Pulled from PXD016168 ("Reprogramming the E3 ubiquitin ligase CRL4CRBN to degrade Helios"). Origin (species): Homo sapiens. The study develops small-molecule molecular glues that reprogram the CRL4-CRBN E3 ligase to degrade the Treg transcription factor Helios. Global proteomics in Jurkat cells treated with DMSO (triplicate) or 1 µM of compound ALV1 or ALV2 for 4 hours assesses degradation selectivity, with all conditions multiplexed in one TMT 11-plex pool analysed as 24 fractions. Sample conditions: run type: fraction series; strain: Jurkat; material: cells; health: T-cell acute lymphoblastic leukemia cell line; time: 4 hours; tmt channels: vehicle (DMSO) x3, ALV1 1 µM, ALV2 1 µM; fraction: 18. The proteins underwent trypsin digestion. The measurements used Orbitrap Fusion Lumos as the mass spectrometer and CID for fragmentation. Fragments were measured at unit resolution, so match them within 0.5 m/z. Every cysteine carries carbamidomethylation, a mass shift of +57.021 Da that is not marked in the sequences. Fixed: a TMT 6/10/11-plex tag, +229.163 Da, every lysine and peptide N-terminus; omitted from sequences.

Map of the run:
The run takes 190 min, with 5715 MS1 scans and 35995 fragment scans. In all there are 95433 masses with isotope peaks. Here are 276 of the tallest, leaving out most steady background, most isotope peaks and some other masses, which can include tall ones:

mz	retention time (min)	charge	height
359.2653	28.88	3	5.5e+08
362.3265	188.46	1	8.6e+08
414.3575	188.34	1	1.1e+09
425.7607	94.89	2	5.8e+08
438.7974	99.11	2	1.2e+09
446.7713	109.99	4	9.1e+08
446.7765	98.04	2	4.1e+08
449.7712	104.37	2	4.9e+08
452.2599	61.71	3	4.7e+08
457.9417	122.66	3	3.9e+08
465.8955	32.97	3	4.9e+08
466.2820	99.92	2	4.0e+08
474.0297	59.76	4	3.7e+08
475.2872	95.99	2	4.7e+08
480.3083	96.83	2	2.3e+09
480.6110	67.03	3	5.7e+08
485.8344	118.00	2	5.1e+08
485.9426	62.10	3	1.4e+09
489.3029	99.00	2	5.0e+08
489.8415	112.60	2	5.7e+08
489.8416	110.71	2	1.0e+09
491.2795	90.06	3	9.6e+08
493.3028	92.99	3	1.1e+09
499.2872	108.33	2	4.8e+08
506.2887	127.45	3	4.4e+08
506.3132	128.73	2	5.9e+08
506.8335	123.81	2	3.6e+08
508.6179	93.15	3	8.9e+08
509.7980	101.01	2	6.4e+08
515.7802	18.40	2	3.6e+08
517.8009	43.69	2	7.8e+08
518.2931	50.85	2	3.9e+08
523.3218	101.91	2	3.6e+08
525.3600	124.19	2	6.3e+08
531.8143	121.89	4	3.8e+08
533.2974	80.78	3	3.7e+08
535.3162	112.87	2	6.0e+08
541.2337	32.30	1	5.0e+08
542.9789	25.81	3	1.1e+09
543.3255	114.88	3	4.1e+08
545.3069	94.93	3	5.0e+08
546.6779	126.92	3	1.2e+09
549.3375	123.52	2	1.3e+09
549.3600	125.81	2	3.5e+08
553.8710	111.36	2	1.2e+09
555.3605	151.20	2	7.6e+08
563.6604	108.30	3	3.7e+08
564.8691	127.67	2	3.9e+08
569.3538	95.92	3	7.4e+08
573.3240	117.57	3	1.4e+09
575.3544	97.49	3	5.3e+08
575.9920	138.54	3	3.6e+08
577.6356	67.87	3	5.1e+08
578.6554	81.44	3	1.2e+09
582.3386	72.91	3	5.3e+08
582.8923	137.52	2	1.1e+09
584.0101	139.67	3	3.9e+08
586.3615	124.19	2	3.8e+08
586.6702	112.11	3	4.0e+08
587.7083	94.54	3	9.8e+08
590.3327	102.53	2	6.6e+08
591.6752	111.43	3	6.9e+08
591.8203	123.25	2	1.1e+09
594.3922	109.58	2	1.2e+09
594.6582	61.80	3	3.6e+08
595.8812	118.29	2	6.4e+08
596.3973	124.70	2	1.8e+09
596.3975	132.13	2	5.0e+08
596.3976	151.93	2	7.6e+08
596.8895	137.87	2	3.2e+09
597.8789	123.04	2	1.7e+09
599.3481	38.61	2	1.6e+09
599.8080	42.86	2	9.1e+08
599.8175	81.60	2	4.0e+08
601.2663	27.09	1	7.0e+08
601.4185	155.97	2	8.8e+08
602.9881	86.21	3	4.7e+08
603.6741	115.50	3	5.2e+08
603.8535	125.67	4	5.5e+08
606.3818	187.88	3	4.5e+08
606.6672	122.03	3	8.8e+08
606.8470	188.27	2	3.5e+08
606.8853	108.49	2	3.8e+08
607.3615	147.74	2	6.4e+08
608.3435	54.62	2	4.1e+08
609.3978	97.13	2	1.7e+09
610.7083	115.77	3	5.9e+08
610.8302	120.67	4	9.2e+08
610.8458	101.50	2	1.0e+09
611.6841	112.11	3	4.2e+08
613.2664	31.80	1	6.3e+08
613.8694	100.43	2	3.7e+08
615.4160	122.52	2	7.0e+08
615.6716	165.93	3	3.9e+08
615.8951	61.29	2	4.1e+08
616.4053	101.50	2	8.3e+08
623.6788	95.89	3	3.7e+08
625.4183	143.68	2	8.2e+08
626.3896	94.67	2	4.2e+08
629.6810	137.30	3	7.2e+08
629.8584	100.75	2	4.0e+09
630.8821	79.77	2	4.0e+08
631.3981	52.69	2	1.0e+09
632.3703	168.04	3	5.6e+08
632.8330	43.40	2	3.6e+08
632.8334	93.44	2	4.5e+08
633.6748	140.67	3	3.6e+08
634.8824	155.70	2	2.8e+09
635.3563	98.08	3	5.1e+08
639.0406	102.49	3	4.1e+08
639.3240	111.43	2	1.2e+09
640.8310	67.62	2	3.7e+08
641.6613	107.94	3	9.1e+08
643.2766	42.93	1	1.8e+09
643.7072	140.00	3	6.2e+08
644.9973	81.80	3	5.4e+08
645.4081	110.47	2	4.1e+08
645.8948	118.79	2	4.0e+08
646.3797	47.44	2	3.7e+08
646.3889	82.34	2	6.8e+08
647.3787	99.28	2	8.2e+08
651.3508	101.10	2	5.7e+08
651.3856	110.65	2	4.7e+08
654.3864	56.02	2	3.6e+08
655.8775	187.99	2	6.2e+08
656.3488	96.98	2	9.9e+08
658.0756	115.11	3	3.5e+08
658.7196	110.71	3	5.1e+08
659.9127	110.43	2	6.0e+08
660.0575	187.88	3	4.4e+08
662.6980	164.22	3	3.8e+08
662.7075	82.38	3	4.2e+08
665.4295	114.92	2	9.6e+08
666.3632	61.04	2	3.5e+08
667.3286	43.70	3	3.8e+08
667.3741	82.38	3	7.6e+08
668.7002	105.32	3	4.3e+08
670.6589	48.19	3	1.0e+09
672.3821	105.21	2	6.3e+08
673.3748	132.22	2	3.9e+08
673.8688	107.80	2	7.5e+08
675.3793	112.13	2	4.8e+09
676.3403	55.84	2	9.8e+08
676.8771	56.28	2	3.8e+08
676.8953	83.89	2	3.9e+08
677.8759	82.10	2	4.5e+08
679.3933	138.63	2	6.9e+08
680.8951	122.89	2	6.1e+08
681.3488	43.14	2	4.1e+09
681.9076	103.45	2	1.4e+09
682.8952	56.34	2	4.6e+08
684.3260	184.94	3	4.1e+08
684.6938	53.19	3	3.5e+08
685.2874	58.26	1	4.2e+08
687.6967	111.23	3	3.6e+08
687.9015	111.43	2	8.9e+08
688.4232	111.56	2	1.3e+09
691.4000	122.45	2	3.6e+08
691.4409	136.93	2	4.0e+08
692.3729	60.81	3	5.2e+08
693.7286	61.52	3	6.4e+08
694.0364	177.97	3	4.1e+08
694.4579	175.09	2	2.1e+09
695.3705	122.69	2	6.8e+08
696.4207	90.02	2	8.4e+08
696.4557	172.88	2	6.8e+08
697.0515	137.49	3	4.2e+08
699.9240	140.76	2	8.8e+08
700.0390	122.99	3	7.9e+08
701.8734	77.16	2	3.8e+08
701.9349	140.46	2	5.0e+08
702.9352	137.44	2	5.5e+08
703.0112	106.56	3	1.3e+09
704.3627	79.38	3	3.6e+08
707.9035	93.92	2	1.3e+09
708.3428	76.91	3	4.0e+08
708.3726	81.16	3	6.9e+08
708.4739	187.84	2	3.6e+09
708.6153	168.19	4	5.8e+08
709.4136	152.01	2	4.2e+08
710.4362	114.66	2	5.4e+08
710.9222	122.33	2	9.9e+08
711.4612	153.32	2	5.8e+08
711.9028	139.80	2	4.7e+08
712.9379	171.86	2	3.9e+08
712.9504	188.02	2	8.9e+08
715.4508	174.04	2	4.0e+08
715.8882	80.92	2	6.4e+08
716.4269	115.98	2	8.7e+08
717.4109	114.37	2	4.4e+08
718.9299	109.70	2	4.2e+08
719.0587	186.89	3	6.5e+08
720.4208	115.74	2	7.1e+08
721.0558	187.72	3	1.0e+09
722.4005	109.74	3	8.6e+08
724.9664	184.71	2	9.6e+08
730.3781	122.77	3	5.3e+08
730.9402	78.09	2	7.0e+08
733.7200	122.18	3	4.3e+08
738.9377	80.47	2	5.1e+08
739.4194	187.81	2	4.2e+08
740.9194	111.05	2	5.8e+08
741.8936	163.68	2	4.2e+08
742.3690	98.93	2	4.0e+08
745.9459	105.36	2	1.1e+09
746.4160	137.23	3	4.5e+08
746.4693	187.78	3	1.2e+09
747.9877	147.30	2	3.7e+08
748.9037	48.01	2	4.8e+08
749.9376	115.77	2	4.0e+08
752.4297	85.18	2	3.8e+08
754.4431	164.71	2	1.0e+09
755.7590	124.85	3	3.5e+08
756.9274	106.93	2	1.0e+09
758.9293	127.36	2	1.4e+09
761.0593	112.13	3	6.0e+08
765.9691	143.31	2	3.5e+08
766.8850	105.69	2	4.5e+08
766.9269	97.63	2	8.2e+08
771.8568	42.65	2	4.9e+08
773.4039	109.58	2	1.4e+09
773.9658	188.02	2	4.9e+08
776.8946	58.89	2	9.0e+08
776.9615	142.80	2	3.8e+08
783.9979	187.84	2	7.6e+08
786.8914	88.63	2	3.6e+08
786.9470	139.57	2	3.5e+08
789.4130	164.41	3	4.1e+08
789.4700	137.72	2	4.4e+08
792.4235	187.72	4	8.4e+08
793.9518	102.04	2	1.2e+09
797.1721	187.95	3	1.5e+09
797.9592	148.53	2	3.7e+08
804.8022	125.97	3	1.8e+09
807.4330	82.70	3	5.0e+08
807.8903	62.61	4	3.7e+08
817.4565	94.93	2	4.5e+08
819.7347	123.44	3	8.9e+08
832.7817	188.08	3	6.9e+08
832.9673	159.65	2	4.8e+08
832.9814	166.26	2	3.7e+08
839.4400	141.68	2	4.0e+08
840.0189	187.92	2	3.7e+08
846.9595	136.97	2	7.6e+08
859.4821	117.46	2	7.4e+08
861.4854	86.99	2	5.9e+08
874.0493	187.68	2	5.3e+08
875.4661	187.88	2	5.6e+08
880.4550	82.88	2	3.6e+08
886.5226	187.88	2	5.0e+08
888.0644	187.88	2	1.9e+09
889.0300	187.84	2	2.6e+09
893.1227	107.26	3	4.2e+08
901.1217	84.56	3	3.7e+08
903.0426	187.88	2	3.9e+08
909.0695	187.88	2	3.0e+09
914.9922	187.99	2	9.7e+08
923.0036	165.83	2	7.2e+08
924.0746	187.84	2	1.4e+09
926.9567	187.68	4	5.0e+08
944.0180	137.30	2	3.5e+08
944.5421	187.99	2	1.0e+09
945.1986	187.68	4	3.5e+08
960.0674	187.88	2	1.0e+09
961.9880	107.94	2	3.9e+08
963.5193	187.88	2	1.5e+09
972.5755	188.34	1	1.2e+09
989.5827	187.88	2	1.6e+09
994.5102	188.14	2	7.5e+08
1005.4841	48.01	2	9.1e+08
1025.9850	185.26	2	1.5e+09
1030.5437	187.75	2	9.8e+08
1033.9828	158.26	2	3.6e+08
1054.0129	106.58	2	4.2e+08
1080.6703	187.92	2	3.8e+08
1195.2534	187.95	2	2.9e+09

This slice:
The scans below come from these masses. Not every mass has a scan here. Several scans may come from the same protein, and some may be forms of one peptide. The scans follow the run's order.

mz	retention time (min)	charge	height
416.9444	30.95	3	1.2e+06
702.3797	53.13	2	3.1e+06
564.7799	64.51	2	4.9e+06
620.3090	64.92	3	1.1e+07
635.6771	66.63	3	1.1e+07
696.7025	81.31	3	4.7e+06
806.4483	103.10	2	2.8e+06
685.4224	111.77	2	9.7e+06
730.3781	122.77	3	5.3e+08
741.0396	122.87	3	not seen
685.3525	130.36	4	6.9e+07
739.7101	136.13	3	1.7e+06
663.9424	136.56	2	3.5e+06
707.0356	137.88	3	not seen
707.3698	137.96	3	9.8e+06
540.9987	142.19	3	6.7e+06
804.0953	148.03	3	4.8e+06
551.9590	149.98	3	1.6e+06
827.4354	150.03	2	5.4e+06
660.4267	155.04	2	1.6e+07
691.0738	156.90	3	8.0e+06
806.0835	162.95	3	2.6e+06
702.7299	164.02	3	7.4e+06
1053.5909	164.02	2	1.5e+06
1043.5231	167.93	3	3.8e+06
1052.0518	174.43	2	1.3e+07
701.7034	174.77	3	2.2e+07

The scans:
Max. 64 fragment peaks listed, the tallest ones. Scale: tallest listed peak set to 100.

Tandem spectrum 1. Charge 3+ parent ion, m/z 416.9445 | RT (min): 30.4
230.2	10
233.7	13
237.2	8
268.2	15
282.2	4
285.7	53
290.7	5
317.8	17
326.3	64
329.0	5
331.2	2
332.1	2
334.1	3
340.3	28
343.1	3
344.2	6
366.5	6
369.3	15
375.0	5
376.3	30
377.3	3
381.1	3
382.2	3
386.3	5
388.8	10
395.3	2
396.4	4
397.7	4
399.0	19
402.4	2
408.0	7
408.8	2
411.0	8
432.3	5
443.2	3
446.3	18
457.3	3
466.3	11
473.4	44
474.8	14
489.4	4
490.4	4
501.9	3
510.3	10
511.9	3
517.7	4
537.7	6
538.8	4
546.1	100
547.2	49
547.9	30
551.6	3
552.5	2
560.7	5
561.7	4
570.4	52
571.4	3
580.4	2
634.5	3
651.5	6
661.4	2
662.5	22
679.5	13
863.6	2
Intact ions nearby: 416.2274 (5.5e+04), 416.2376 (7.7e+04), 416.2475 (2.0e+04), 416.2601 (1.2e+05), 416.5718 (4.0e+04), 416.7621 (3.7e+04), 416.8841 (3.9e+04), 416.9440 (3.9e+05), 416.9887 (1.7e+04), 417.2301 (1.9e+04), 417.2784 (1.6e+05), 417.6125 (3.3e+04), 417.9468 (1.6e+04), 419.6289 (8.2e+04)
Annotation: y1 +K = 376.3, y2 +P = 473.4, y2(2+) = 237.2, y3 +P = 570.4, y3(2+) = 285.7, y6 +PPV = 863.6, y6(2+) = 432.3, b1 +R = 386.3, b3 +PP = 580.4, b4 +V = 679.5, b4(2+) = 340.3, b5(2+) +P = 388.8, b2-NH3 = 466.3, precursor-H2O(3+) = 411.0, y1 13C = 377.3, y3 13C = 571.4
Putative peptide: RPPVPPK
Estimated confidence: almost certain, 99%
Close rivals: none

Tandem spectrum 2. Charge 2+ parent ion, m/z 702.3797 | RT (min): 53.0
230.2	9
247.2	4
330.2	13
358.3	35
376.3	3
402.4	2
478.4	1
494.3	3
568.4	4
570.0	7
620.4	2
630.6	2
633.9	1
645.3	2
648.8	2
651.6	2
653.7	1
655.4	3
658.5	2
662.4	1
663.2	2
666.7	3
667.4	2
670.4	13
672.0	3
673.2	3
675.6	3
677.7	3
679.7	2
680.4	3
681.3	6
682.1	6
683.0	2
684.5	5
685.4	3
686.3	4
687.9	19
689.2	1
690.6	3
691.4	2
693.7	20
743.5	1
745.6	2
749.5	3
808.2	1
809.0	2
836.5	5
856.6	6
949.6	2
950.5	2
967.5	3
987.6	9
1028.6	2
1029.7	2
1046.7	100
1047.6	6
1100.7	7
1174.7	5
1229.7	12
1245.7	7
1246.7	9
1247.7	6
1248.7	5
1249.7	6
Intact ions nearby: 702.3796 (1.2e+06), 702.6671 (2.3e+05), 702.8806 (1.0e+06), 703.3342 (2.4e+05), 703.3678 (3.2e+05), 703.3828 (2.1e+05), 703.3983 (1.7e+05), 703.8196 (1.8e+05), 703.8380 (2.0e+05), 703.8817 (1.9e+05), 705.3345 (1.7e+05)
Annotation: y6 = 749.5, y7 +S = 836.5, y8 +L = 949.6, y9 +P = 1046.7, b1 +Q = 358.3, b3 +PL = 568.4, b4 +S = 655.4, b6 +SN = 856.6, b7 +M = 987.6, b8 +I = 1100.7, b9 +E = 1229.7, y9-H2O = 1028.6, a1 = 330.2, precursor-H2O(2+) = 693.7, y8 13C = 950.5, y9 13C = 1047.6
Putative peptide: QPLSSNMIER
Estimated confidence: almost certain, 99%
Close rivals: none

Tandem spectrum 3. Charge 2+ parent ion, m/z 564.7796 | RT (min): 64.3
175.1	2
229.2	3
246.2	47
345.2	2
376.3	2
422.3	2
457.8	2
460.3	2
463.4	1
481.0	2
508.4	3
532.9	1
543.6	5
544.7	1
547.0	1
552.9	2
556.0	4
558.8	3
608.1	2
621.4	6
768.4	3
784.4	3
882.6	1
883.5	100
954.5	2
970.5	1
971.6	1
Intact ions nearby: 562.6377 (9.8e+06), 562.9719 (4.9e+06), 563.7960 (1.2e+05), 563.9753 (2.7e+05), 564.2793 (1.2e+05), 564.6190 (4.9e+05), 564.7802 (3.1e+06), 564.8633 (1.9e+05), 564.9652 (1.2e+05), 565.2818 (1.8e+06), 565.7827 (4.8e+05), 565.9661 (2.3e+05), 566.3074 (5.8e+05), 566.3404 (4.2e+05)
Annotation: y1 +R = 175.1, y2 +A = 246.2, y4 +FD = 508.4, y6 +FE = 784.4, b1 +D = 345.2, b3 +FE = 621.4, b4 +F = 768.4, b5 +D = 883.5, b6 +A = 954.5, y2-NH3 = 229.2, precursor-H2O(2+) = 556.0
Putative peptide: DFEFDAR
Estimated confidence: almost certain, 99%
Close rivals: none

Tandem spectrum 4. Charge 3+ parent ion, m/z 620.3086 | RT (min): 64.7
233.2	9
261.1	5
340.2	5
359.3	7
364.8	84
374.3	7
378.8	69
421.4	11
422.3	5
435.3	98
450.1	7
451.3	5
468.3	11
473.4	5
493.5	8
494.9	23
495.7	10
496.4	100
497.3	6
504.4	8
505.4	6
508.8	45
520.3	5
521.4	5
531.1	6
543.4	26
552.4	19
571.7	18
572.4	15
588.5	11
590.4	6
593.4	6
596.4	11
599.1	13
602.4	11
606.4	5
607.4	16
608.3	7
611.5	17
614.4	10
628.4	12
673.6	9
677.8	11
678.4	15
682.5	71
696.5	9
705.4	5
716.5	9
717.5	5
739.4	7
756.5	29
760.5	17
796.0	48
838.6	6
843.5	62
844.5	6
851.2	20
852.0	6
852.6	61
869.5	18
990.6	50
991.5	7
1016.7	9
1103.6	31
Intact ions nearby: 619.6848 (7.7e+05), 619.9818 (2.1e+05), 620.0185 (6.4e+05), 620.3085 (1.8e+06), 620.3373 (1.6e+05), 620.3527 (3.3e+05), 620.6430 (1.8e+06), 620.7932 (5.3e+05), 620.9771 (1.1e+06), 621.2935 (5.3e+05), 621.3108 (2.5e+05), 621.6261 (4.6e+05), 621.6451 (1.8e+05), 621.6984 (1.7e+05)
Annotation: y3 +AIH = 340.2, y4 +Q = 468.3, y5 +C = 628.4, y7 +SQ = 843.5, y8 +F = 990.6, y11(2+) +PYL = 682.5, b1 +E = 359.3, b2 +H = 496.4, b3 +P = 593.4, b5 +YL = 869.5, b5(2+) = 435.3, b6 +F = 1016.7, b6(2+) = 508.8, b9(2+) +SQC = 696.5, b10(2+) +Q = 760.5, b11(2+) +A = 796.0, b12(2+) +I = 852.6, y11-H2O(2+) = 673.6, b8-H2O(2+) = 607.4, y6(2+) or b4(2+) = 378.8, b7-H2O(2+) or y9-H2O(2+) = 543.4, y9(2+) or b7(2+) = 552.4, b4 or y6 = 756.5, y9 or b7 = 1103.6, precursor-H2O(3+) = 614.4, b2 13C = 497.3, y7 13C = 844.5, y8 13C = 991.5
Putative peptide: EHPYLFSQCQAIH
Estimated confidence: almost certain, 99%
Close rivals: none

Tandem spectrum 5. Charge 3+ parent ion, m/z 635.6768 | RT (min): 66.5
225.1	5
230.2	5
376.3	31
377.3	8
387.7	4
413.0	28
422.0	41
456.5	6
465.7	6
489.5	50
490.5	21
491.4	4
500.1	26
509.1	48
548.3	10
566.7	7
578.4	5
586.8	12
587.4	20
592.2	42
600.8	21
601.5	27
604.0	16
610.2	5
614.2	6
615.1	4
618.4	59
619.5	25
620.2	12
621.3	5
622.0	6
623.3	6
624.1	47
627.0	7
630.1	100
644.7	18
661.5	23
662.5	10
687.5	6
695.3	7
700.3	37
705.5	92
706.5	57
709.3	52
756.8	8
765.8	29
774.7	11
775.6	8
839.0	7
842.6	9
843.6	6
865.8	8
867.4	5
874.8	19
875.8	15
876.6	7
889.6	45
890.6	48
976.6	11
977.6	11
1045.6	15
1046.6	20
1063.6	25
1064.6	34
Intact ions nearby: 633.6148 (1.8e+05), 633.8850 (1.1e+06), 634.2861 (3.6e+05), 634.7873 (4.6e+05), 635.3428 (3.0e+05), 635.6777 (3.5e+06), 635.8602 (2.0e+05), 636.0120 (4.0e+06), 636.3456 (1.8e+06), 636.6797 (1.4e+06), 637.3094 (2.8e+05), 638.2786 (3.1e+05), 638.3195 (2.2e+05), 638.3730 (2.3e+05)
Annotation: y1 +K = 376.3, y2 +L = 489.5, y3 +E = 618.4, y4 +S = 705.5, y5 +H = 842.6, y5(2+) = 422.0, y7(2+) +SS = 509.1, y8(2+) +D = 566.7, b3 +SCA = 548.3, b4 +L = 661.5, b5 +L = 774.7, b6 +D = 889.6, b7 +S = 976.6, b8 +S = 1063.6, b9(2+) +H = 600.8, b10(2+) +S = 644.7, b11(2+) +E = 709.3, b12(2+) +L = 765.8, y4-H2O = 687.5, b8-H2O = 1045.6, precursor-H2O(3+) = 630.1, y1 13C = 377.3, y2 13C = 490.5, y3 13C = 619.5, b4 13C = 662.5
Putative peptide: SCALLDSSHSELK
Estimated confidence: almost certain, 99%
Close rivals: none

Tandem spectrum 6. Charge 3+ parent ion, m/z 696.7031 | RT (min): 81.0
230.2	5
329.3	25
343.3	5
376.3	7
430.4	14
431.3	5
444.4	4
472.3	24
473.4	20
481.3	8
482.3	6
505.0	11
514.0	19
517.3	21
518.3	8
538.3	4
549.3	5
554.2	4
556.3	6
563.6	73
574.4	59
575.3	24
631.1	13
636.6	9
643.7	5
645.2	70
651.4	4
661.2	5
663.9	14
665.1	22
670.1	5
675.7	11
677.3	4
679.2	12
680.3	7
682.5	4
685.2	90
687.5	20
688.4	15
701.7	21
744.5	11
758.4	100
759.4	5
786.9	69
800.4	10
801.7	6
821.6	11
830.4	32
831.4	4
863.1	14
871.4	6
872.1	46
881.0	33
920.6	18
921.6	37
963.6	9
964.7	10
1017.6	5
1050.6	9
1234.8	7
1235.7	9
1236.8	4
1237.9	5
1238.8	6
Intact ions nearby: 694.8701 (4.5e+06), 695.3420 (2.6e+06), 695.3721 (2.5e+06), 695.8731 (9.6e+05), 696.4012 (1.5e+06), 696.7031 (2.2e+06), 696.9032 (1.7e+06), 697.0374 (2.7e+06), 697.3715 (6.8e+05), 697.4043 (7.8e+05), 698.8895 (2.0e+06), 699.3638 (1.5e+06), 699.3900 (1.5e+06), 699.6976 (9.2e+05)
Annotation: y3 +PGR = 329.3, y4 +T = 430.4, y5 +S = 517.3, y6 +G = 574.4, y7 +I = 687.5, y8 +L = 800.4, y9 +Y = 963.6, b4 = 682.5, b7(2+) +ETN = 514.0, b8(2+) +V = 563.6, b9(2+) +Y = 645.2, b10(2+) +L = 701.7, b11(2+) +I = 758.4, b12(2+) +G = 786.9, b13(2+) +S = 830.4, y6-H2O = 556.3, y4 13C = 431.3, y5 13C = 518.3, y6 13C = 575.3
Putative peptide: HDLSETNVYLIGSTPGR
Estimated confidence: almost certain, 99%
Close rivals: none

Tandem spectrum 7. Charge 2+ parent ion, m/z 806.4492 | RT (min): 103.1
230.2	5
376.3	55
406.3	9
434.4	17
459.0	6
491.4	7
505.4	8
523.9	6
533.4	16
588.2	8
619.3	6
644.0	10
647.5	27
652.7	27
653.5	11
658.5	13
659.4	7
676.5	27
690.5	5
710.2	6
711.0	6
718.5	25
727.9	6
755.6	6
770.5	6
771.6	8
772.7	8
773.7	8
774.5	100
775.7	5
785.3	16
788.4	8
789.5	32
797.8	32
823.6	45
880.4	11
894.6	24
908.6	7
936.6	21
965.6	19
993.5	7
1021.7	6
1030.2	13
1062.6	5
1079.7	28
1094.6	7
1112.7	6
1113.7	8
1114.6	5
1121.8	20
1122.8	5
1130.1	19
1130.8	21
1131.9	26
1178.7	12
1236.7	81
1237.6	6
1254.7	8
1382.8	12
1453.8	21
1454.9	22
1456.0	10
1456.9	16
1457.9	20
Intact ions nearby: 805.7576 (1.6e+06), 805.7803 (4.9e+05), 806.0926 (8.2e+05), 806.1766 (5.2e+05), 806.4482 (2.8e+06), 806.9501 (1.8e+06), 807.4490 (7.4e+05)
Annotation: y1 +K = 376.3, y2 +D = 491.4, y4 +GQ = 676.5, y5 +F = 823.6, y6 +A = 894.6, y7 +A = 965.6, y8 +N = 1079.7, y9 +V = 1178.7, b2 +GF = 434.4, b3 +V = 533.4, b4 +N = 647.5, b5 +A = 718.5, b6 +A = 789.5, b7 +F = 936.6, b8 +G = 993.5, b9 +Q = 1121.8, b10 +D = 1236.7, y4-H2O = 658.5, y8-NH3 = 1062.6, b6-H2O = 771.6, a2 = 406.3, a3 = 505.4, a5 = 690.5, a7 = 908.6, precursor-H2O(2+) = 797.8, b9 13C = 1122.8, b10 13C = 1237.6
Putative peptide: GFVNAAFGQDK
Estimated confidence: almost certain, 99%
Close rivals: none

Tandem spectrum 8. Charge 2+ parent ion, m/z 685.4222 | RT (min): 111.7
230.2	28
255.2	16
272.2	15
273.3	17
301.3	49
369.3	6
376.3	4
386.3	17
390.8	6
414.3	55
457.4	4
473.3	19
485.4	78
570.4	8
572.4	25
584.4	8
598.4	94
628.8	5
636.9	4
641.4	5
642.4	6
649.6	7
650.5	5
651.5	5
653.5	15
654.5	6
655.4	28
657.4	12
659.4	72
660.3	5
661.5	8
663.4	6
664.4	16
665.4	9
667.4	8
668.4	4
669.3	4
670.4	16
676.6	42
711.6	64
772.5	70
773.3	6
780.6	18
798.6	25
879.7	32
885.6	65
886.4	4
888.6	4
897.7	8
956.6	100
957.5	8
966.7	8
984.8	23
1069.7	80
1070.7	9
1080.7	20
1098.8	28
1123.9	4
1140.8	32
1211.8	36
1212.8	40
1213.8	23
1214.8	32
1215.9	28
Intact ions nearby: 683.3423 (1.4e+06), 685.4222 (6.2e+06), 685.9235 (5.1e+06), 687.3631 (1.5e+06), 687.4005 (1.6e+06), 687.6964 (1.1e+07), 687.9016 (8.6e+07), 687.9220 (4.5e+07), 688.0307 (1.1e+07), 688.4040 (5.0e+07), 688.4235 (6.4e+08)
Annotation: y2 +PR = 272.2, y3 +N = 386.3, y4 +S = 473.3, y5 +V = 572.4, y6 +S = 659.4, y7 +I = 772.5, y8 +L = 885.6, y9 +A = 956.6, y10 +L = 1069.7, b1 +A = 301.3, b2 +L = 414.3, b3 +A = 485.4, b4 +L = 598.4, b5 +I = 711.6, b6 +S = 798.6, b7 +V = 897.7, b8 +S = 984.8, b9 +N = 1098.8, y2-NH3 = 255.2, y3-NH3 = 369.3, y6-H2O = 641.4, y6-NH3 = 642.4, b6-H2O = 780.6, b7-H2O = 879.7, b8-H2O = 966.7, b9-H2O = 1080.7, a1 = 273.3, a3 = 457.4, a4 = 570.4, precursor-H2O(2+) = 676.6, y6 13C = 660.3, y7 13C = 773.3, y8 13C = 886.4, y9 13C = 957.5, y10 13C = 1070.7
Putative peptide: ALALISVSNPR
Estimated confidence: almost certain, 99%
Close rivals: none

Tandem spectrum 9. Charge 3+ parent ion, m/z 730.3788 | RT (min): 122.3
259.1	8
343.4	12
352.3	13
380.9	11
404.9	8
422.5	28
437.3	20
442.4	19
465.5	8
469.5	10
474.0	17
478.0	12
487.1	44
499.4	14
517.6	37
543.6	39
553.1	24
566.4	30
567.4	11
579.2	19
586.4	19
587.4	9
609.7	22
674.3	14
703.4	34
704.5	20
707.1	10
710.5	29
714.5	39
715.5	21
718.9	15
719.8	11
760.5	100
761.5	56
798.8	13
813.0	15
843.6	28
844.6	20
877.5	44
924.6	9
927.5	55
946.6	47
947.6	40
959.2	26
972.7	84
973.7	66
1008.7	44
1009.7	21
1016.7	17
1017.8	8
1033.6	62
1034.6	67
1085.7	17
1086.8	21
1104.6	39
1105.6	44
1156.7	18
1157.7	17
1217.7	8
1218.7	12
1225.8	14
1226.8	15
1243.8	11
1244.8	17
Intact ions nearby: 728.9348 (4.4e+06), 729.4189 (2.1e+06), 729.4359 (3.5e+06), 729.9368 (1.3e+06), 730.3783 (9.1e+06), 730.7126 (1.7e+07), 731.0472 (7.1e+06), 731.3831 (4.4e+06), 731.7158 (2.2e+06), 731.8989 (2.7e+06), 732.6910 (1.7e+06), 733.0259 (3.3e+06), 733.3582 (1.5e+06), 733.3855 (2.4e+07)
Annotation: y3 +YVR = 437.3, y4 +E = 566.4, y5 +H = 703.4, y5(2+) = 352.3, y6 +G = 760.5, y6(2+) = 380.9, y7 +W = 946.6, y7(2+) = 474.0, y8 +S = 1033.6, y8(2+) = 517.6, y9 +A = 1104.6, y9(2+) = 553.1, y10 +L = 1217.7, y10(2+) = 609.7, b1 +L = 343.4, b2 +V = 442.4, b3 +G = 499.4, b4 +S = 586.4, b5 +Q = 714.5, b6 +E = 843.6, b7 +E = 972.7, b8 +L = 1085.7, b8(2+) = 543.6, b9 +A = 1156.7, b9(2+) = 579.2, b10 +S = 1243.8, b10-H2O = 1225.8, b10-NH3 = 1226.8, y4 13C = 567.4, b4 13C = 587.4, y5 13C = 704.5, y6 13C = 761.5, b6 13C = 844.6, b7 13C = 973.7
Putative peptide: LVGSQEELASWGHEYVR
Estimated confidence: almost certain, 99%
Close rivals: none

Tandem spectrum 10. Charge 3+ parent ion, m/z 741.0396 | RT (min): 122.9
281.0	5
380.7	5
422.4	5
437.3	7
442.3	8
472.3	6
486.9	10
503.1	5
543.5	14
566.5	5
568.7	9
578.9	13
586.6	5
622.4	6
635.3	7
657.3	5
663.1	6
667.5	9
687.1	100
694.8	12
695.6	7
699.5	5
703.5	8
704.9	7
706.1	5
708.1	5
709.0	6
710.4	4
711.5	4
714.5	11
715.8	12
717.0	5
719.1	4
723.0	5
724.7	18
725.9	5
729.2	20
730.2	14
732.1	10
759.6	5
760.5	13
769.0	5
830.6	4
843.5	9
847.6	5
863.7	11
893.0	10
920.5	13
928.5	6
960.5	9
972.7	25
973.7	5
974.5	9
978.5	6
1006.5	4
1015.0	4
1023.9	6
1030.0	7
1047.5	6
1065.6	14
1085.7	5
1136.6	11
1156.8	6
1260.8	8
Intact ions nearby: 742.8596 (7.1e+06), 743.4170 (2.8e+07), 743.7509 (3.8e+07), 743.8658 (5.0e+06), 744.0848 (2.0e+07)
Relative to scan 9, the neutral mass is about 31.98 Da heavier. Recurring here: scan 9's b8, b8(2+), b9, b9(2+), y3, y4, y5 and y6. Shifted by that mass, divided by the ion's charge: scan 9's y7 to 978.5, y8 to 1065.6, y9 to 1136.6, y9(2+) to 568.7.
Annotation: y3 +YVR = 437.3, y4 +E = 566.5, y5 +H = 703.5, y6 +G = 760.5, y7 +W[+31.9898] = 978.5, y8 +S = 1065.6, y9 +A = 1136.6, y9(2+) = 568.7, b2 +LV = 442.3, b4 +GS = 586.6, b5 +Q = 714.5, b6 +E = 843.5, b7 +E = 972.7, b7(2+) = 486.9, b8 +L = 1085.7, b8(2+) = 543.5, b9 +A = 1156.8, b9(2+) = 578.9, b10(2+) +S = 622.4, b14(2+) = 893.0, b15(2+) +Y = 974.5, y7-H2O = 960.5, b7 13C = 973.7
Putative peptide: LVGSQEELASW[+31.9898]GHEYVR
Estimated confidence: highly likely, 90%
Close rivals: none

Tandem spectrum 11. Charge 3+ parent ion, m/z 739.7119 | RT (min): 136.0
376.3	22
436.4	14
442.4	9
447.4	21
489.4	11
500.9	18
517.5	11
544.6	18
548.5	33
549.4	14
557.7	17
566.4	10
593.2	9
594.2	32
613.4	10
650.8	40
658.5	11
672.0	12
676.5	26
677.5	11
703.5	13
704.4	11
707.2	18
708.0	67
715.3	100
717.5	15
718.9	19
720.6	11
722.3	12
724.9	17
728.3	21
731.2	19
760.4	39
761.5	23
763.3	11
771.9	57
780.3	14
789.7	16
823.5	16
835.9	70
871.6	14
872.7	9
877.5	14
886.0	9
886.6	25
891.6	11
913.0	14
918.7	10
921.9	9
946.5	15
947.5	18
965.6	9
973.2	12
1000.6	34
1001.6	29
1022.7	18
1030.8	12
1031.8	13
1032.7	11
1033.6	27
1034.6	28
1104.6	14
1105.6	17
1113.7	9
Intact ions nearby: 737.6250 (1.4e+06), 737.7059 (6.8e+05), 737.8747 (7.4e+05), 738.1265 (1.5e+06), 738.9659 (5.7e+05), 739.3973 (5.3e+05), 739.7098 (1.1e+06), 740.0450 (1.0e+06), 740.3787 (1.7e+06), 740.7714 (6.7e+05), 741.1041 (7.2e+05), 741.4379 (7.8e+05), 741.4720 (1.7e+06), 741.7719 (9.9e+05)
Against scan 9, this peptide measures about 28.00 Da heavier. Shared peaks include that scan's b2, y4, y5, y6, y7, y8, y8(2+) and y9. Shifted by that mass, divided by the ion's charge: that scan's b6 to 871.6, b7 to 1000.6, b8 to 1113.7, b8(2+) to 557.7, b9(2+) to 593.2.
Annotation: y4 = 566.4, y5 +H = 703.5, y6 +G = 760.4, y7 +W = 946.5, y8 +S = 1033.6, y8(2+) = 517.5, y9 +A = 1104.6, b2 +LV = 442.4, b6 = 871.6, b7 +E = 1000.6, b8 +L = 1113.7, b8(2+) = 557.7, b9(2+) +A = 593.2, b8-H2O(2+) = 548.5, y6 13C = 761.5, b6 13C = 872.7
Putative peptide: LVGS[+27.9949]QEELASWGHEYVR
Estimated confidence: highly likely, 85%
Close rivals: none

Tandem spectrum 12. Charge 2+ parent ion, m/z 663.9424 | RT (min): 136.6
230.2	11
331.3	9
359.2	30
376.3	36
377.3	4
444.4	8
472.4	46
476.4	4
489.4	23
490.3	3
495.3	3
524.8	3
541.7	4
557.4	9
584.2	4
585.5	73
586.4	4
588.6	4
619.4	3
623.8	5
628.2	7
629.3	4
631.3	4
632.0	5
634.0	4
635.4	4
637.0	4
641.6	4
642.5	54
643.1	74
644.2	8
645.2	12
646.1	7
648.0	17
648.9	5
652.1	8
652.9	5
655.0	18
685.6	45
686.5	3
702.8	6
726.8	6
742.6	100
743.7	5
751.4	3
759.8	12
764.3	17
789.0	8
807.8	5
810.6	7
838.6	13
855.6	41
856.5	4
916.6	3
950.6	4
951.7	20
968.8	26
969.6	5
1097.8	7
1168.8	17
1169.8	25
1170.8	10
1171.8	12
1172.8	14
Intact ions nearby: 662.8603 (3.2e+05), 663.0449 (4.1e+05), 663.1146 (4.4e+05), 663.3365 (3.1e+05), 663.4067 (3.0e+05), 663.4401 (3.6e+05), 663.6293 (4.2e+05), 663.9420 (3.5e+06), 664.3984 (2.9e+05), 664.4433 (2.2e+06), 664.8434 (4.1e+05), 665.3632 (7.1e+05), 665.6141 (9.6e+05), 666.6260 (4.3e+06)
Annotation: y1 +K = 376.3, y2 +L = 489.4, y3 +V = 588.6, y4 +P = 685.6, y5 +G = 742.6, y6 +L = 855.6, y7 +L = 968.8, b1 +E = 359.2, b2 +L = 472.4, b3 +L = 585.5, b4 +G = 642.5, b7 +PVL = 951.7, a1 = 331.3, a2 = 444.4, a3 = 557.4, a6 = 810.6, b6 or y6-NH3 = 838.6, precursor-H2O(2+) = 655.0, y1 13C = 377.3, y2 13C = 490.3, b3 13C = 586.4, y4 13C = 686.5, y5 13C = 743.7, y6 13C = 856.5, y7 13C = 969.6
Putative peptide: ELLGPVLK
Estimated confidence: almost certain, 99%
Close rivals: none

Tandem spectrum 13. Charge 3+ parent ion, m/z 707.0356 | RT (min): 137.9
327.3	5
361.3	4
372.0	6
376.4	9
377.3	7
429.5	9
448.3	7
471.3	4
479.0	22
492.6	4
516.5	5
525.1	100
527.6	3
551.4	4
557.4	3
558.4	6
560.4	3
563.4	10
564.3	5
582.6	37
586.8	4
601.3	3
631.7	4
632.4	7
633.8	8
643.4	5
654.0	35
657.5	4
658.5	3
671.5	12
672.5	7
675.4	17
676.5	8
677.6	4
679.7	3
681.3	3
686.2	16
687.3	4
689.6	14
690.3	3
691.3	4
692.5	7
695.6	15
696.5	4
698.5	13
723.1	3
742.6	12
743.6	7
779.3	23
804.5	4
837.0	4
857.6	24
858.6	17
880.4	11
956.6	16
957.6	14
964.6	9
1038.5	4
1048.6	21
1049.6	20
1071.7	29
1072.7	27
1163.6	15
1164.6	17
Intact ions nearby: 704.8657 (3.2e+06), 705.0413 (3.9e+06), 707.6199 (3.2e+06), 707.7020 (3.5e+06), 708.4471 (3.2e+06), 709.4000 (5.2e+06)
Annotation: y3 +SVR = 361.3, y4 +S = 448.3, y5 +D = 563.4, y6 +L = 676.5, y7 +Q = 804.5, y9 +PM[+15.9949] = 1048.6, y9(2+) = 525.1, y10 +D = 1163.6, y10(2+) = 582.6, y12(2+) +DV = 689.6, b3 +IGA = 471.3, b4 +S = 558.4, b5 +L = 671.5, b6 +A = 742.6, b7 +D = 857.6, b7(2+) = 429.5, b8 +V = 956.6, b8(2+) = 479.0, b9 +D = 1071.7, b13(2+) = 779.3, y5 13C = 564.3, b5 13C = 672.5, y6 13C = 677.6, b6 13C = 743.6
Putative peptide: IGASLADVDPM[+15.9949]QLDSSVR
Estimated confidence: almost certain, 99%
Close rivals: none

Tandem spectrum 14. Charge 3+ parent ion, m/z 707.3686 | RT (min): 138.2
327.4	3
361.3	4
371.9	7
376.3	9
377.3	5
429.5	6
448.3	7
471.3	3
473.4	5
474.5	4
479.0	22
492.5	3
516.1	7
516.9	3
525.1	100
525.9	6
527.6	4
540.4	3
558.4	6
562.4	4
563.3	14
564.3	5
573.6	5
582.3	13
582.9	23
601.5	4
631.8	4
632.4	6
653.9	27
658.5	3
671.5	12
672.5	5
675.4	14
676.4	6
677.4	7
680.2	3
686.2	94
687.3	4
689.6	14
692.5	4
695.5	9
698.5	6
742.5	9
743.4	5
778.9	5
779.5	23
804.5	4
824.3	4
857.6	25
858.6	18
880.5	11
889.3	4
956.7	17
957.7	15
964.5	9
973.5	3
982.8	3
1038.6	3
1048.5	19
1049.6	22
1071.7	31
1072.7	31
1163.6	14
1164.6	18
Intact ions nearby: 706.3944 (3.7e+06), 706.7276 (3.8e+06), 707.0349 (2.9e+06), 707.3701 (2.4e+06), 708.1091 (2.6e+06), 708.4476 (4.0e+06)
Annotation: y3 +SVR = 361.3, y4 +S = 448.3, y5 +D = 563.3, y7 +QL = 804.5, y9 +PM[+15.9949] = 1048.5, y9(2+) = 525.1, y10 +D = 1163.6, y10(2+) = 582.3, y12(2+) +DV = 689.6, b3 +IGA = 471.3, b4 +S = 558.4, b5 +L = 671.5, b6 +A = 742.5, b7 +D = 857.6, b8 +V = 956.7, b8(2+) = 479.0, b9 +D = 1071.7, b4-H2O = 540.4, y5 13C = 564.3, b5 13C = 672.5, b6 13C = 743.4, b7 13C = 858.6
Putative peptide: IGASLADVDPM[+15.9949]QLDSSVR with an M+1 precursor
Estimated confidence: almost certain, 99%
Close rivals: none

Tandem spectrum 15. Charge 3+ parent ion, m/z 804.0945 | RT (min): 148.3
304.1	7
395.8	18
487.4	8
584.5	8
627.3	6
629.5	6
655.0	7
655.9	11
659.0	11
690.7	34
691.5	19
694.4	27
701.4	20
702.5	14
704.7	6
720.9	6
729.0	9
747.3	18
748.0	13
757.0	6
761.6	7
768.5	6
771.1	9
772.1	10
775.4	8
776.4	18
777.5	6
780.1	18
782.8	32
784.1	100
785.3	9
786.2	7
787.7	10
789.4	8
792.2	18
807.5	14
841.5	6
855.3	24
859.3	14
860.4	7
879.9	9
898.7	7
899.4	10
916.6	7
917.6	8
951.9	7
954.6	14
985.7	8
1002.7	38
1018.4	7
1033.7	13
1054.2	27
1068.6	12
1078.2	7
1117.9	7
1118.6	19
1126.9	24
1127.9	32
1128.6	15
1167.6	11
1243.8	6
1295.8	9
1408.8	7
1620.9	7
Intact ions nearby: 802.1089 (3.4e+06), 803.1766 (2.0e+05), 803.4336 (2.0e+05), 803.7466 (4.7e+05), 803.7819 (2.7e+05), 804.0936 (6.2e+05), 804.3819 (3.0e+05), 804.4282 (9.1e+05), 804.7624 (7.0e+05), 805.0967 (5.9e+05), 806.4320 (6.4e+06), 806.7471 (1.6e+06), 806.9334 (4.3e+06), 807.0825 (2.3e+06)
Annotation: y2 +ER = 304.1, y4(2+) +KE = 395.8, y6 +PD = 1002.7, y8 +QL = 1243.8, y10(2+) +NV = 729.0, y12(2+) +IF = 859.3, y15(2+) +YGE = 1033.7, b4 = 694.4, b5 +I = 807.5, b6 +F = 954.6, b7 +N = 1068.6, b8 +V = 1167.6, b8(2+) = 584.5, b9 +Q = 1295.8, b10 +L = 1408.8, b12 +PD = 1620.9, b14(2+) +KE = 1054.2, b15(2+) +E = 1118.6, y6-NH3 = 985.7, b5-H2O = 789.4
Putative peptide: DYGEIFNVQLPDKEER
Estimated confidence: almost certain, 99%
Close rivals: none

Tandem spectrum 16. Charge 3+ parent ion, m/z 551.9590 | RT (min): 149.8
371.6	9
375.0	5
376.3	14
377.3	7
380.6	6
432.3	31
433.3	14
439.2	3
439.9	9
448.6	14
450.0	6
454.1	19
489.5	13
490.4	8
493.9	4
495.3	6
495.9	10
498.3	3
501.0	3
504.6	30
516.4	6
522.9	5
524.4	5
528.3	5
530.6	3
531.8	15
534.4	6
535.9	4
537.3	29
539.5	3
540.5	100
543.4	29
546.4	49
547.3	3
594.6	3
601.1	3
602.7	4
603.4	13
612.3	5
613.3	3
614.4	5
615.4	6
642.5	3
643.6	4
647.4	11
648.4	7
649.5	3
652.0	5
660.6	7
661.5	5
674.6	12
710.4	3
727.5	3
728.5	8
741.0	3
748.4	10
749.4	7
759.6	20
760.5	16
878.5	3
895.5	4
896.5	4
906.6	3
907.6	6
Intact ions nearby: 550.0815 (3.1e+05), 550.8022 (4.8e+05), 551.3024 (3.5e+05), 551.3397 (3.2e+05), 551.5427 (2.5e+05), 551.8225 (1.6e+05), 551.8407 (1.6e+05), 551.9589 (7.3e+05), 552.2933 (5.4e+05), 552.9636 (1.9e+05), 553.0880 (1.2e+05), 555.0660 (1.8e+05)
Annotation: y3 +PCR = 432.3, y4 +N = 546.4, y5 +T = 647.4, y6 +T = 748.4, y7 +F = 895.5, y7(2+) = 448.6, b5 = 759.6, b6 +F = 906.6, b6(2+) = 454.1, b7(2+) +T = 504.6, y4-H2O = 528.3, y4 13C = 547.3
Putative peptide: VPFSVFTTNPCR
Estimated confidence: almost certain, 99%
Close rivals: none

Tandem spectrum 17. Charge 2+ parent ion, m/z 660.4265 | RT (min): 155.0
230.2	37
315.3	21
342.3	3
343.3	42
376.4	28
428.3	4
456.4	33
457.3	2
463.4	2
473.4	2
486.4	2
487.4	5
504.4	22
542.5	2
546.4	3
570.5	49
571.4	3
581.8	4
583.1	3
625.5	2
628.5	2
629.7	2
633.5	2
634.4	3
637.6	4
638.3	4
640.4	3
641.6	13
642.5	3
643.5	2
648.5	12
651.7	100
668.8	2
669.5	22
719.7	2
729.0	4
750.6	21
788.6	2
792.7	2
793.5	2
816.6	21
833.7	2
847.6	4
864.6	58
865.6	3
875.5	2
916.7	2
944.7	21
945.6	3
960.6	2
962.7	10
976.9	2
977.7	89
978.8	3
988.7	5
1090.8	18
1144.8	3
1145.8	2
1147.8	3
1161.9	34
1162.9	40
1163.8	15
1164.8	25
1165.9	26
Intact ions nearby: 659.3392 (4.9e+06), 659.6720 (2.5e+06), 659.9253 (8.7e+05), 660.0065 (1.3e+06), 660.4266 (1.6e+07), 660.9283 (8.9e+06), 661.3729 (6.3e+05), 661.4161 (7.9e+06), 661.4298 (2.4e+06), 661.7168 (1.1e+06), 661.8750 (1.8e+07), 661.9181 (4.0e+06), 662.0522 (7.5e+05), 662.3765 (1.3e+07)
Annotation: y1 +K = 376.4, y2 +Q = 504.4, y4 +VF = 750.6, y5 +N = 864.6, y6 +L = 977.7, b1 +I = 343.3, b2 +L = 456.4, b3 +N = 570.5, b4 +V = 669.5, b5 +F = 816.6, b6 +Q = 944.7, y2-H2O = 486.4, y2-NH3 = 487.4, y3-H2O = 633.5, y5-NH3 = 847.6, y6-NH3 = 960.6, a1 = 315.3, a2 = 428.3, a3 = 542.5, a4 = 641.6, a5 = 788.6, a6 = 916.7, precursor-H2O(2+) = 651.7, b2 13C = 457.3, b3 13C = 571.4, y5 13C = 865.6, b6 13C = 945.6, y6 13C = 978.8
Putative peptide: ILNVFQK
Estimated confidence: almost certain, 99%
Close rivals: none

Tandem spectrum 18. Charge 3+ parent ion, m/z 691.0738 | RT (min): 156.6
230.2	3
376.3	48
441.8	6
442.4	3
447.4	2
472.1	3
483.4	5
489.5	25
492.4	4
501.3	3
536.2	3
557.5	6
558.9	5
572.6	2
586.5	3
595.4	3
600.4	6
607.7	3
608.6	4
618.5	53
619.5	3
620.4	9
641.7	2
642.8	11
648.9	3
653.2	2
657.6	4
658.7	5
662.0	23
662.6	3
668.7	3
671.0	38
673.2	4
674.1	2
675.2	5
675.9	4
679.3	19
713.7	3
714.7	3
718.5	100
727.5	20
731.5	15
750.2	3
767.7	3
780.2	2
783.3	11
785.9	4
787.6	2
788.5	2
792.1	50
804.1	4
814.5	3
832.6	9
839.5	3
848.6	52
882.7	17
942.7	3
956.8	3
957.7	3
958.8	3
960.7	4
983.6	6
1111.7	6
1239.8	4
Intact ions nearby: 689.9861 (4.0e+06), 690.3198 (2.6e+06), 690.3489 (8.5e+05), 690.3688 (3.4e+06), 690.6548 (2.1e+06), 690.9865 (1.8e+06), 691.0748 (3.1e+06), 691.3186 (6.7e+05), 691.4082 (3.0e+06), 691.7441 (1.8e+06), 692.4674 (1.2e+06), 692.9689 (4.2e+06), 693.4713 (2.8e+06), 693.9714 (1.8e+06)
Annotation: y1 +K = 376.3, y2 +L = 489.5, y3 +E = 618.5, y4 +I = 731.5, y5 +T = 832.6, y6 +Q = 960.7, y8(2+) +TQ = 595.4, b2 +VL = 442.4, b3 +D = 557.5, b6 +PEV = 882.7, b7 +T = 983.6, b7(2+) = 492.4, b8 +Q = 1111.7, b9 +Q = 1239.8, b9(2+) = 620.4, b10(2+) +T = 671.0, b11(2+) +I = 727.5, b12(2+) +E = 792.1, b13(2+) +L = 848.6, y3-H2O = 600.4, y6-H2O = 942.7, b7-H2O(2+) = 483.4, b10-H2O(2+) = 662.0, b11-H2O(2+) = 718.5, b12-H2O(2+) = 783.3, y3 13C = 619.5
Putative peptide: VLDPEVTQQTIELK
Estimated confidence: almost certain, 99%
Close rivals: none

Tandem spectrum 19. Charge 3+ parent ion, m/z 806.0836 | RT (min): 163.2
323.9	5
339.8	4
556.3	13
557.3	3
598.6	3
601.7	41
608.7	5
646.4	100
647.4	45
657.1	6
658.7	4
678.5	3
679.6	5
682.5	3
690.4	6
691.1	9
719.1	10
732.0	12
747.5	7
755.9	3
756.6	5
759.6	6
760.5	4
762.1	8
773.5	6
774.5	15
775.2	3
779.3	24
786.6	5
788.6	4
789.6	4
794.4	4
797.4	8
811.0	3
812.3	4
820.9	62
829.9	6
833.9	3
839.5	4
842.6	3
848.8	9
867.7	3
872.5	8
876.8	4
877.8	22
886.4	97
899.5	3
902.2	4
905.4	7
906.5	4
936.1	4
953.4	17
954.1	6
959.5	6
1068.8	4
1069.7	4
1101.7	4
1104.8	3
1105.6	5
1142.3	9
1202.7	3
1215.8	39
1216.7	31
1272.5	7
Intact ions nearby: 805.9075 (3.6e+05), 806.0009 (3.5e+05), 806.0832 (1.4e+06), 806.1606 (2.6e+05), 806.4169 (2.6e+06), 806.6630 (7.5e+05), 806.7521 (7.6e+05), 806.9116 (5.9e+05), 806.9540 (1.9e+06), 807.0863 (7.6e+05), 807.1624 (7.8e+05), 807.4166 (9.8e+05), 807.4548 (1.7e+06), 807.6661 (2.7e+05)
Annotation: y5 = 646.4, y6 +I = 759.6, y9 +PTF = 1104.8, y10(2+) +P = 601.7, b5 = 773.5, b6 +V = 872.5, b8 +ND = 1101.7, b9 +N = 1215.8, b10(2+) +P = 657.1, b12(2+) +PT = 755.9, b14(2+) +FI = 886.4, y5 13C = 647.4, b9 13C = 1216.7
Putative peptide: VSLEDVNDNPPTFIPPNYR
Estimated confidence: almost certain, 99%
Close rivals: none

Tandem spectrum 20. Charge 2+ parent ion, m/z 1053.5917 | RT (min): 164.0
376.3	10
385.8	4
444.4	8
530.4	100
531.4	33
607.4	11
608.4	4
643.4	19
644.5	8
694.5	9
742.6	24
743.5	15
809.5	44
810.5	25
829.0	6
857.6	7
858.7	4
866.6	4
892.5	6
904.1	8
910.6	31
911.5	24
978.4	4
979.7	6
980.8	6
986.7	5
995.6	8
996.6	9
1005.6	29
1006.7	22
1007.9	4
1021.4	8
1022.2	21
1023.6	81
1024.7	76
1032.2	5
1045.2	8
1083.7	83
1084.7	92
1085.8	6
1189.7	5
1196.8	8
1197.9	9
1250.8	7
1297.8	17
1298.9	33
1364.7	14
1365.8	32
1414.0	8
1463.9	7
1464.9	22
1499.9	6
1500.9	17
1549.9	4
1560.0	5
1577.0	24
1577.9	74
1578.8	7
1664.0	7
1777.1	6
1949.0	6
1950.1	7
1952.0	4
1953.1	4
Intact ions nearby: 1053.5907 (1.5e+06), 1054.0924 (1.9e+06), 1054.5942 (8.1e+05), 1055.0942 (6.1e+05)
Annotation: y1 +K = 376.3, y3 +PG = 530.4, y4 +L = 643.4, y5 +V = 742.6, y6 +D = 857.6, y7 +E = 986.7, y8 +P = 1083.7, y9 +I = 1196.8, y10 +T = 1297.8, y12 +SD = 1499.9, b2 +TL = 444.4, b3 +Y = 607.4, b4 +S = 694.5, b5 +D = 809.5, b6 +T = 910.6, b7 +I = 1023.6, b10 +PED = 1364.7, b11 +V = 1463.9, b12 +L = 1577.0, b6-H2O = 892.5, b7-H2O = 1005.6, a7 = 995.6, y3 13C = 531.4, b3 13C = 608.4, y4 13C = 644.5, y5 13C = 743.5, b5 13C = 810.5, y6 13C = 858.7, b7-H2O 13C = 1006.7
Putative peptide: TLYSDTIPEDVLPGK
Estimated confidence: almost certain, 99%
Close rivals: none

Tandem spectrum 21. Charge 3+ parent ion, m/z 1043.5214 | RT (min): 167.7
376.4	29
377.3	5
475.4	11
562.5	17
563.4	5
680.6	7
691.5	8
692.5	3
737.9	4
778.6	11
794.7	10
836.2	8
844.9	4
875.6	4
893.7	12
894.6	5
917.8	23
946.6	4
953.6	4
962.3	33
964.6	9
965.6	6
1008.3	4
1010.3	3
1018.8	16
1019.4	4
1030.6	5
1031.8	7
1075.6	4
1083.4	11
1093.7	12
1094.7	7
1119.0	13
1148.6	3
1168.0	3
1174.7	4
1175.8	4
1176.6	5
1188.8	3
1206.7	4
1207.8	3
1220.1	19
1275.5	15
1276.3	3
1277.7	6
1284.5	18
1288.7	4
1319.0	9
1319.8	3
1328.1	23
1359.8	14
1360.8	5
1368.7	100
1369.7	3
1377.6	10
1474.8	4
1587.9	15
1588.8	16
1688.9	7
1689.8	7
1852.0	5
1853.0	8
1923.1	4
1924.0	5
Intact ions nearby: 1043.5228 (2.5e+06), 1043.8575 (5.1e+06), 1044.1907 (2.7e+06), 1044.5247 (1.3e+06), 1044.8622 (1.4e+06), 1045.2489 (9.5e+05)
Annotation: y1 +K = 376.4, y2 +V = 475.4, y3 +S = 562.5, y4 +E = 691.5, y5 +S = 778.6, y6 +D = 893.7, y7 +A = 964.6, y8 +E = 1093.7, y9 +I = 1206.7, y10 +A = 1277.7, b8 = 1030.6, b10 +GS = 1174.7, b11 +N = 1288.7, b12 +A = 1359.8, b13 +D = 1474.8, b13(2+) = 737.9, b14 +I = 1587.9, b14(2+) = 794.7, b15 +T = 1688.9, b15(2+) = 844.9, b16 +Y = 1852.0, b17 +A = 1923.1, b17(2+) = 962.3, b18(2+) +I = 1018.8, b19(2+) +E = 1083.4, b20(2+) +A = 1119.0, b22(2+) +DS = 1220.1, b23(2+) +E = 1284.5, b25(2+) +SV = 1377.6, y6-H2O = 875.6, y7-H2O = 946.6, y8-H2O = 1075.6, b15-H2O(2+) = 836.2, b16-H2O(2+) = 917.8, y1 13C = 377.3, y3 13C = 563.4, y4 13C = 692.5, y6 13C = 894.6, y7 13C = 965.6, y8 13C = 1094.7, b12 13C = 1360.8, b14 13C = 1588.8, b15 13C = 1689.8, b17 13C = 1924.0
Putative peptide: VLASDADEGSNADITYAIEADSESVK
Estimated confidence: almost certain, 99%
Close rivals: none

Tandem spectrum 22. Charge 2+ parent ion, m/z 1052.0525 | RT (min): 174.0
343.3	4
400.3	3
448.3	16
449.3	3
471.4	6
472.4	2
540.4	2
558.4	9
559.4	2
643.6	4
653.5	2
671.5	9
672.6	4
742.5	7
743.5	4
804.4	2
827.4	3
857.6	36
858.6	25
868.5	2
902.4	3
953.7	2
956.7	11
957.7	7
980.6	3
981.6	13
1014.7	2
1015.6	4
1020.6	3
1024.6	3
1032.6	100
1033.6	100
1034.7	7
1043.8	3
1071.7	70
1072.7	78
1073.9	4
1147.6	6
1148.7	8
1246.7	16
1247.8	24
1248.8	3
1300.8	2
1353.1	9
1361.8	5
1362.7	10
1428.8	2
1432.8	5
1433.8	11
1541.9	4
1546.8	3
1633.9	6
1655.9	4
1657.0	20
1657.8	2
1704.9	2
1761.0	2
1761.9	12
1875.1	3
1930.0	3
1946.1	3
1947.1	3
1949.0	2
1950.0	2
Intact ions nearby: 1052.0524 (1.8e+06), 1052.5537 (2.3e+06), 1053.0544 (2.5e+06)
Compared with scan 13, the neutral mass is about 15.99 Da lighter. Shared peaks include that scan's b4, b5, b6, b7, b8, b9, y4 and y7. Moved by the same mass: scan 13's y9 to 1032.6, y10 to 1147.6.
Annotation: y4 = 448.3, y7 +QLD = 804.4, y9 +PM = 1032.6, y10 +D = 1147.6, y11 +V = 1246.7, y12 +D = 1361.8, y13 +A = 1432.8, y17 = 1761.0, b2 +IG = 400.3, b3 +A = 471.4, b4 +S = 558.4, b5 +L = 671.5, b6 +A = 742.5, b7 +D = 857.6, b8 +V = 956.7, b9 +D = 1071.7, b14 = 1655.9, y9-H2O = 1014.7, y9-NH3 = 1015.6, b4-H2O = 540.4, b5-H2O = 653.5, a5 = 643.6, y4 13C = 449.3, b3 13C = 472.4, b4 13C = 559.4, b5 13C = 672.6, b6 13C = 743.5, b7 13C = 858.6, b8 13C = 957.7
Putative peptide: IGASLADVDPMQLDSSVR
Estimated confidence: almost certain, 99%
Close rivals: none

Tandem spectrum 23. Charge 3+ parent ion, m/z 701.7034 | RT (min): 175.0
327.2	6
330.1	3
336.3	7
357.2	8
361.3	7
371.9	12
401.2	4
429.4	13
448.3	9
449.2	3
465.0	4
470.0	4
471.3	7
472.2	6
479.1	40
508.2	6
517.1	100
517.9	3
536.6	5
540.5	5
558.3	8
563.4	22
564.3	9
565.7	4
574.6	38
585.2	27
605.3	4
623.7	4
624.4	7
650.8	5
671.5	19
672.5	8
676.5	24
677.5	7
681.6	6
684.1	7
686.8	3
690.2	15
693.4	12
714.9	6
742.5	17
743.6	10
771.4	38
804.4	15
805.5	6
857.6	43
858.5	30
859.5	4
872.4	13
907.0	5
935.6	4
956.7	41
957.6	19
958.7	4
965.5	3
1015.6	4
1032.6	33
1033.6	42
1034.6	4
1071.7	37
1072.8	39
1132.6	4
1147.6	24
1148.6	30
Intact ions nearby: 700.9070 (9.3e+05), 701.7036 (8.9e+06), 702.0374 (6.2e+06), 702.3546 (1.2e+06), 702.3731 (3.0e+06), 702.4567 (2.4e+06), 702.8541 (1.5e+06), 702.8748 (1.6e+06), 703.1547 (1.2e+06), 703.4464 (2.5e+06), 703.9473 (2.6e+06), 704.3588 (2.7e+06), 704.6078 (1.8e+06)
Same neutral mass as scan 22, at another charge. Shared peaks include scan 22's b6, b7, b8, b9, y4, y7, y9 and y10.
Annotation: y3 +SVR = 361.3, y4 +S = 448.3, y5 +D = 563.4, y6 +L = 676.5, y7 +Q = 804.4, y8 +M = 935.6, y9 +P = 1032.6, y9(2+) = 517.1, y10 +D = 1147.6, y10(2+) = 574.6, y12(2+) +DV = 681.6, b3 +IGA = 471.3, b4 +S = 558.3, b5 +L = 671.5, b6 +A = 742.5, b6(2+) = 371.9, b7 +D = 857.6, b7(2+) = 429.4, b8 +V = 956.7, b9 +D = 1071.7, b10(2+) +P = 585.2, b13(2+) +MQL = 771.4, y9-NH3 = 1015.6, b4-H2O = 540.5, y4 13C = 449.2, y5 13C = 564.3, b5 13C = 672.5, y6 13C = 677.5, b6 13C = 743.6, y7 13C = 805.5, b7 13C = 858.5, b8 13C = 957.6
Putative peptide: IGASLADVDPMQLDSSVR
Estimated confidence: almost certain, 99%
Close rivals: none

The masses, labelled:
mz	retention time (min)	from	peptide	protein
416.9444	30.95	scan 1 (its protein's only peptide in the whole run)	RPPVPPK	APBB1IP (rests on one peptide)
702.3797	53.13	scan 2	QPLSSNMIER	POLE2
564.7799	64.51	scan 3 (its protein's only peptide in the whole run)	DFEFDAR	ZC3H10 (rests on one peptide)
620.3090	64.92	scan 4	EHPYLFSQCQAIH	LTA4H
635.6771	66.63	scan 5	SCALLDSSHSELK	PML
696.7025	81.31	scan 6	HDLSETNVYLIGSTPGR	TDP1
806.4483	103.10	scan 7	GFVNAAFGQDK	PSMD2
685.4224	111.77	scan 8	ALALISVSNPR	PSMD2
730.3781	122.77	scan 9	LVGSQEELASWGHEYVR	PSMD2
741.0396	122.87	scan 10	LVGSQEELASW[+31.9898]GHEYVR	PSMD2
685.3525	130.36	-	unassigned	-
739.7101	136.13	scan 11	LVGS[+27.9949]QEELASWGHEYVR	PSMD2
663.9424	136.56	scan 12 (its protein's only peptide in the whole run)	ELLGPVLK	IP6K2 (rests on one peptide)
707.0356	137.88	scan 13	IGASLADVDPM[+15.9949]QLDSSVR	ATAD2
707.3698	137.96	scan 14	IGASLADVDPM[+15.9949]QLDSSVR with an M+1 precursor	ATAD2
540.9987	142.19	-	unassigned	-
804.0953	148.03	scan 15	DYGEIFNVQLPDKEER	ATAD2
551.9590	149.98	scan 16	VPFSVFTTNPCR	POLE2
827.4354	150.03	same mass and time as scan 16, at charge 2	VPFSVFTTNPCR	POLE2
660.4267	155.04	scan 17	ILNVFQK	FAT1
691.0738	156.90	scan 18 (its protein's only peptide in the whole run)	VLDPEVTQQTIELK	IFT20 (rests on one peptide)
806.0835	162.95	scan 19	VSLEDVNDNPPTFIPPNYR	FAT1
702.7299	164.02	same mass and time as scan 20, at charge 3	TLYSDTIPEDVLPGK	FAT1
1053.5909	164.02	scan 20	TLYSDTIPEDVLPGK	FAT1
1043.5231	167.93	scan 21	VLASDADEGSNADITYAIEADSESVK	FAT1
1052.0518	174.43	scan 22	IGASLADVDPMQLDSSVR	ATAD2
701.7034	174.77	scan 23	IGASLADVDPMQLDSSVR	ATAD2

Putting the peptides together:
- Scans 2 and 16: 2 peptides of DNA polymerase epsilon subunit 2 (POLE2, P56282). These scans cover residues 55-64 and 393-404 of its 527 residues.
- Scans 7, 8, 9, 10 and 11: 3 peptides of 26S proteasome non-ATPase regulatory subunit 2 (PSMD2, Q13200). These scans cover residues 144-160, 379-389 and 693-703 of its 908 residues.
- Scans 13, 14, 15, 22 and 23: 2 peptides of ATPase family AAA domain-containing protein 2 (ATAD2, Q6PL18). These scans cover residues 407-424 and 914-929 of its 1390 residues.
- Scans 17, 19, 20 and 21: 4 peptides of Protocadherin Fat 1 (FAT1, Q14517). These scans cover residues 915-933, 2618-2643, 3026-3040 and 3730-3736 of its 4588 residues.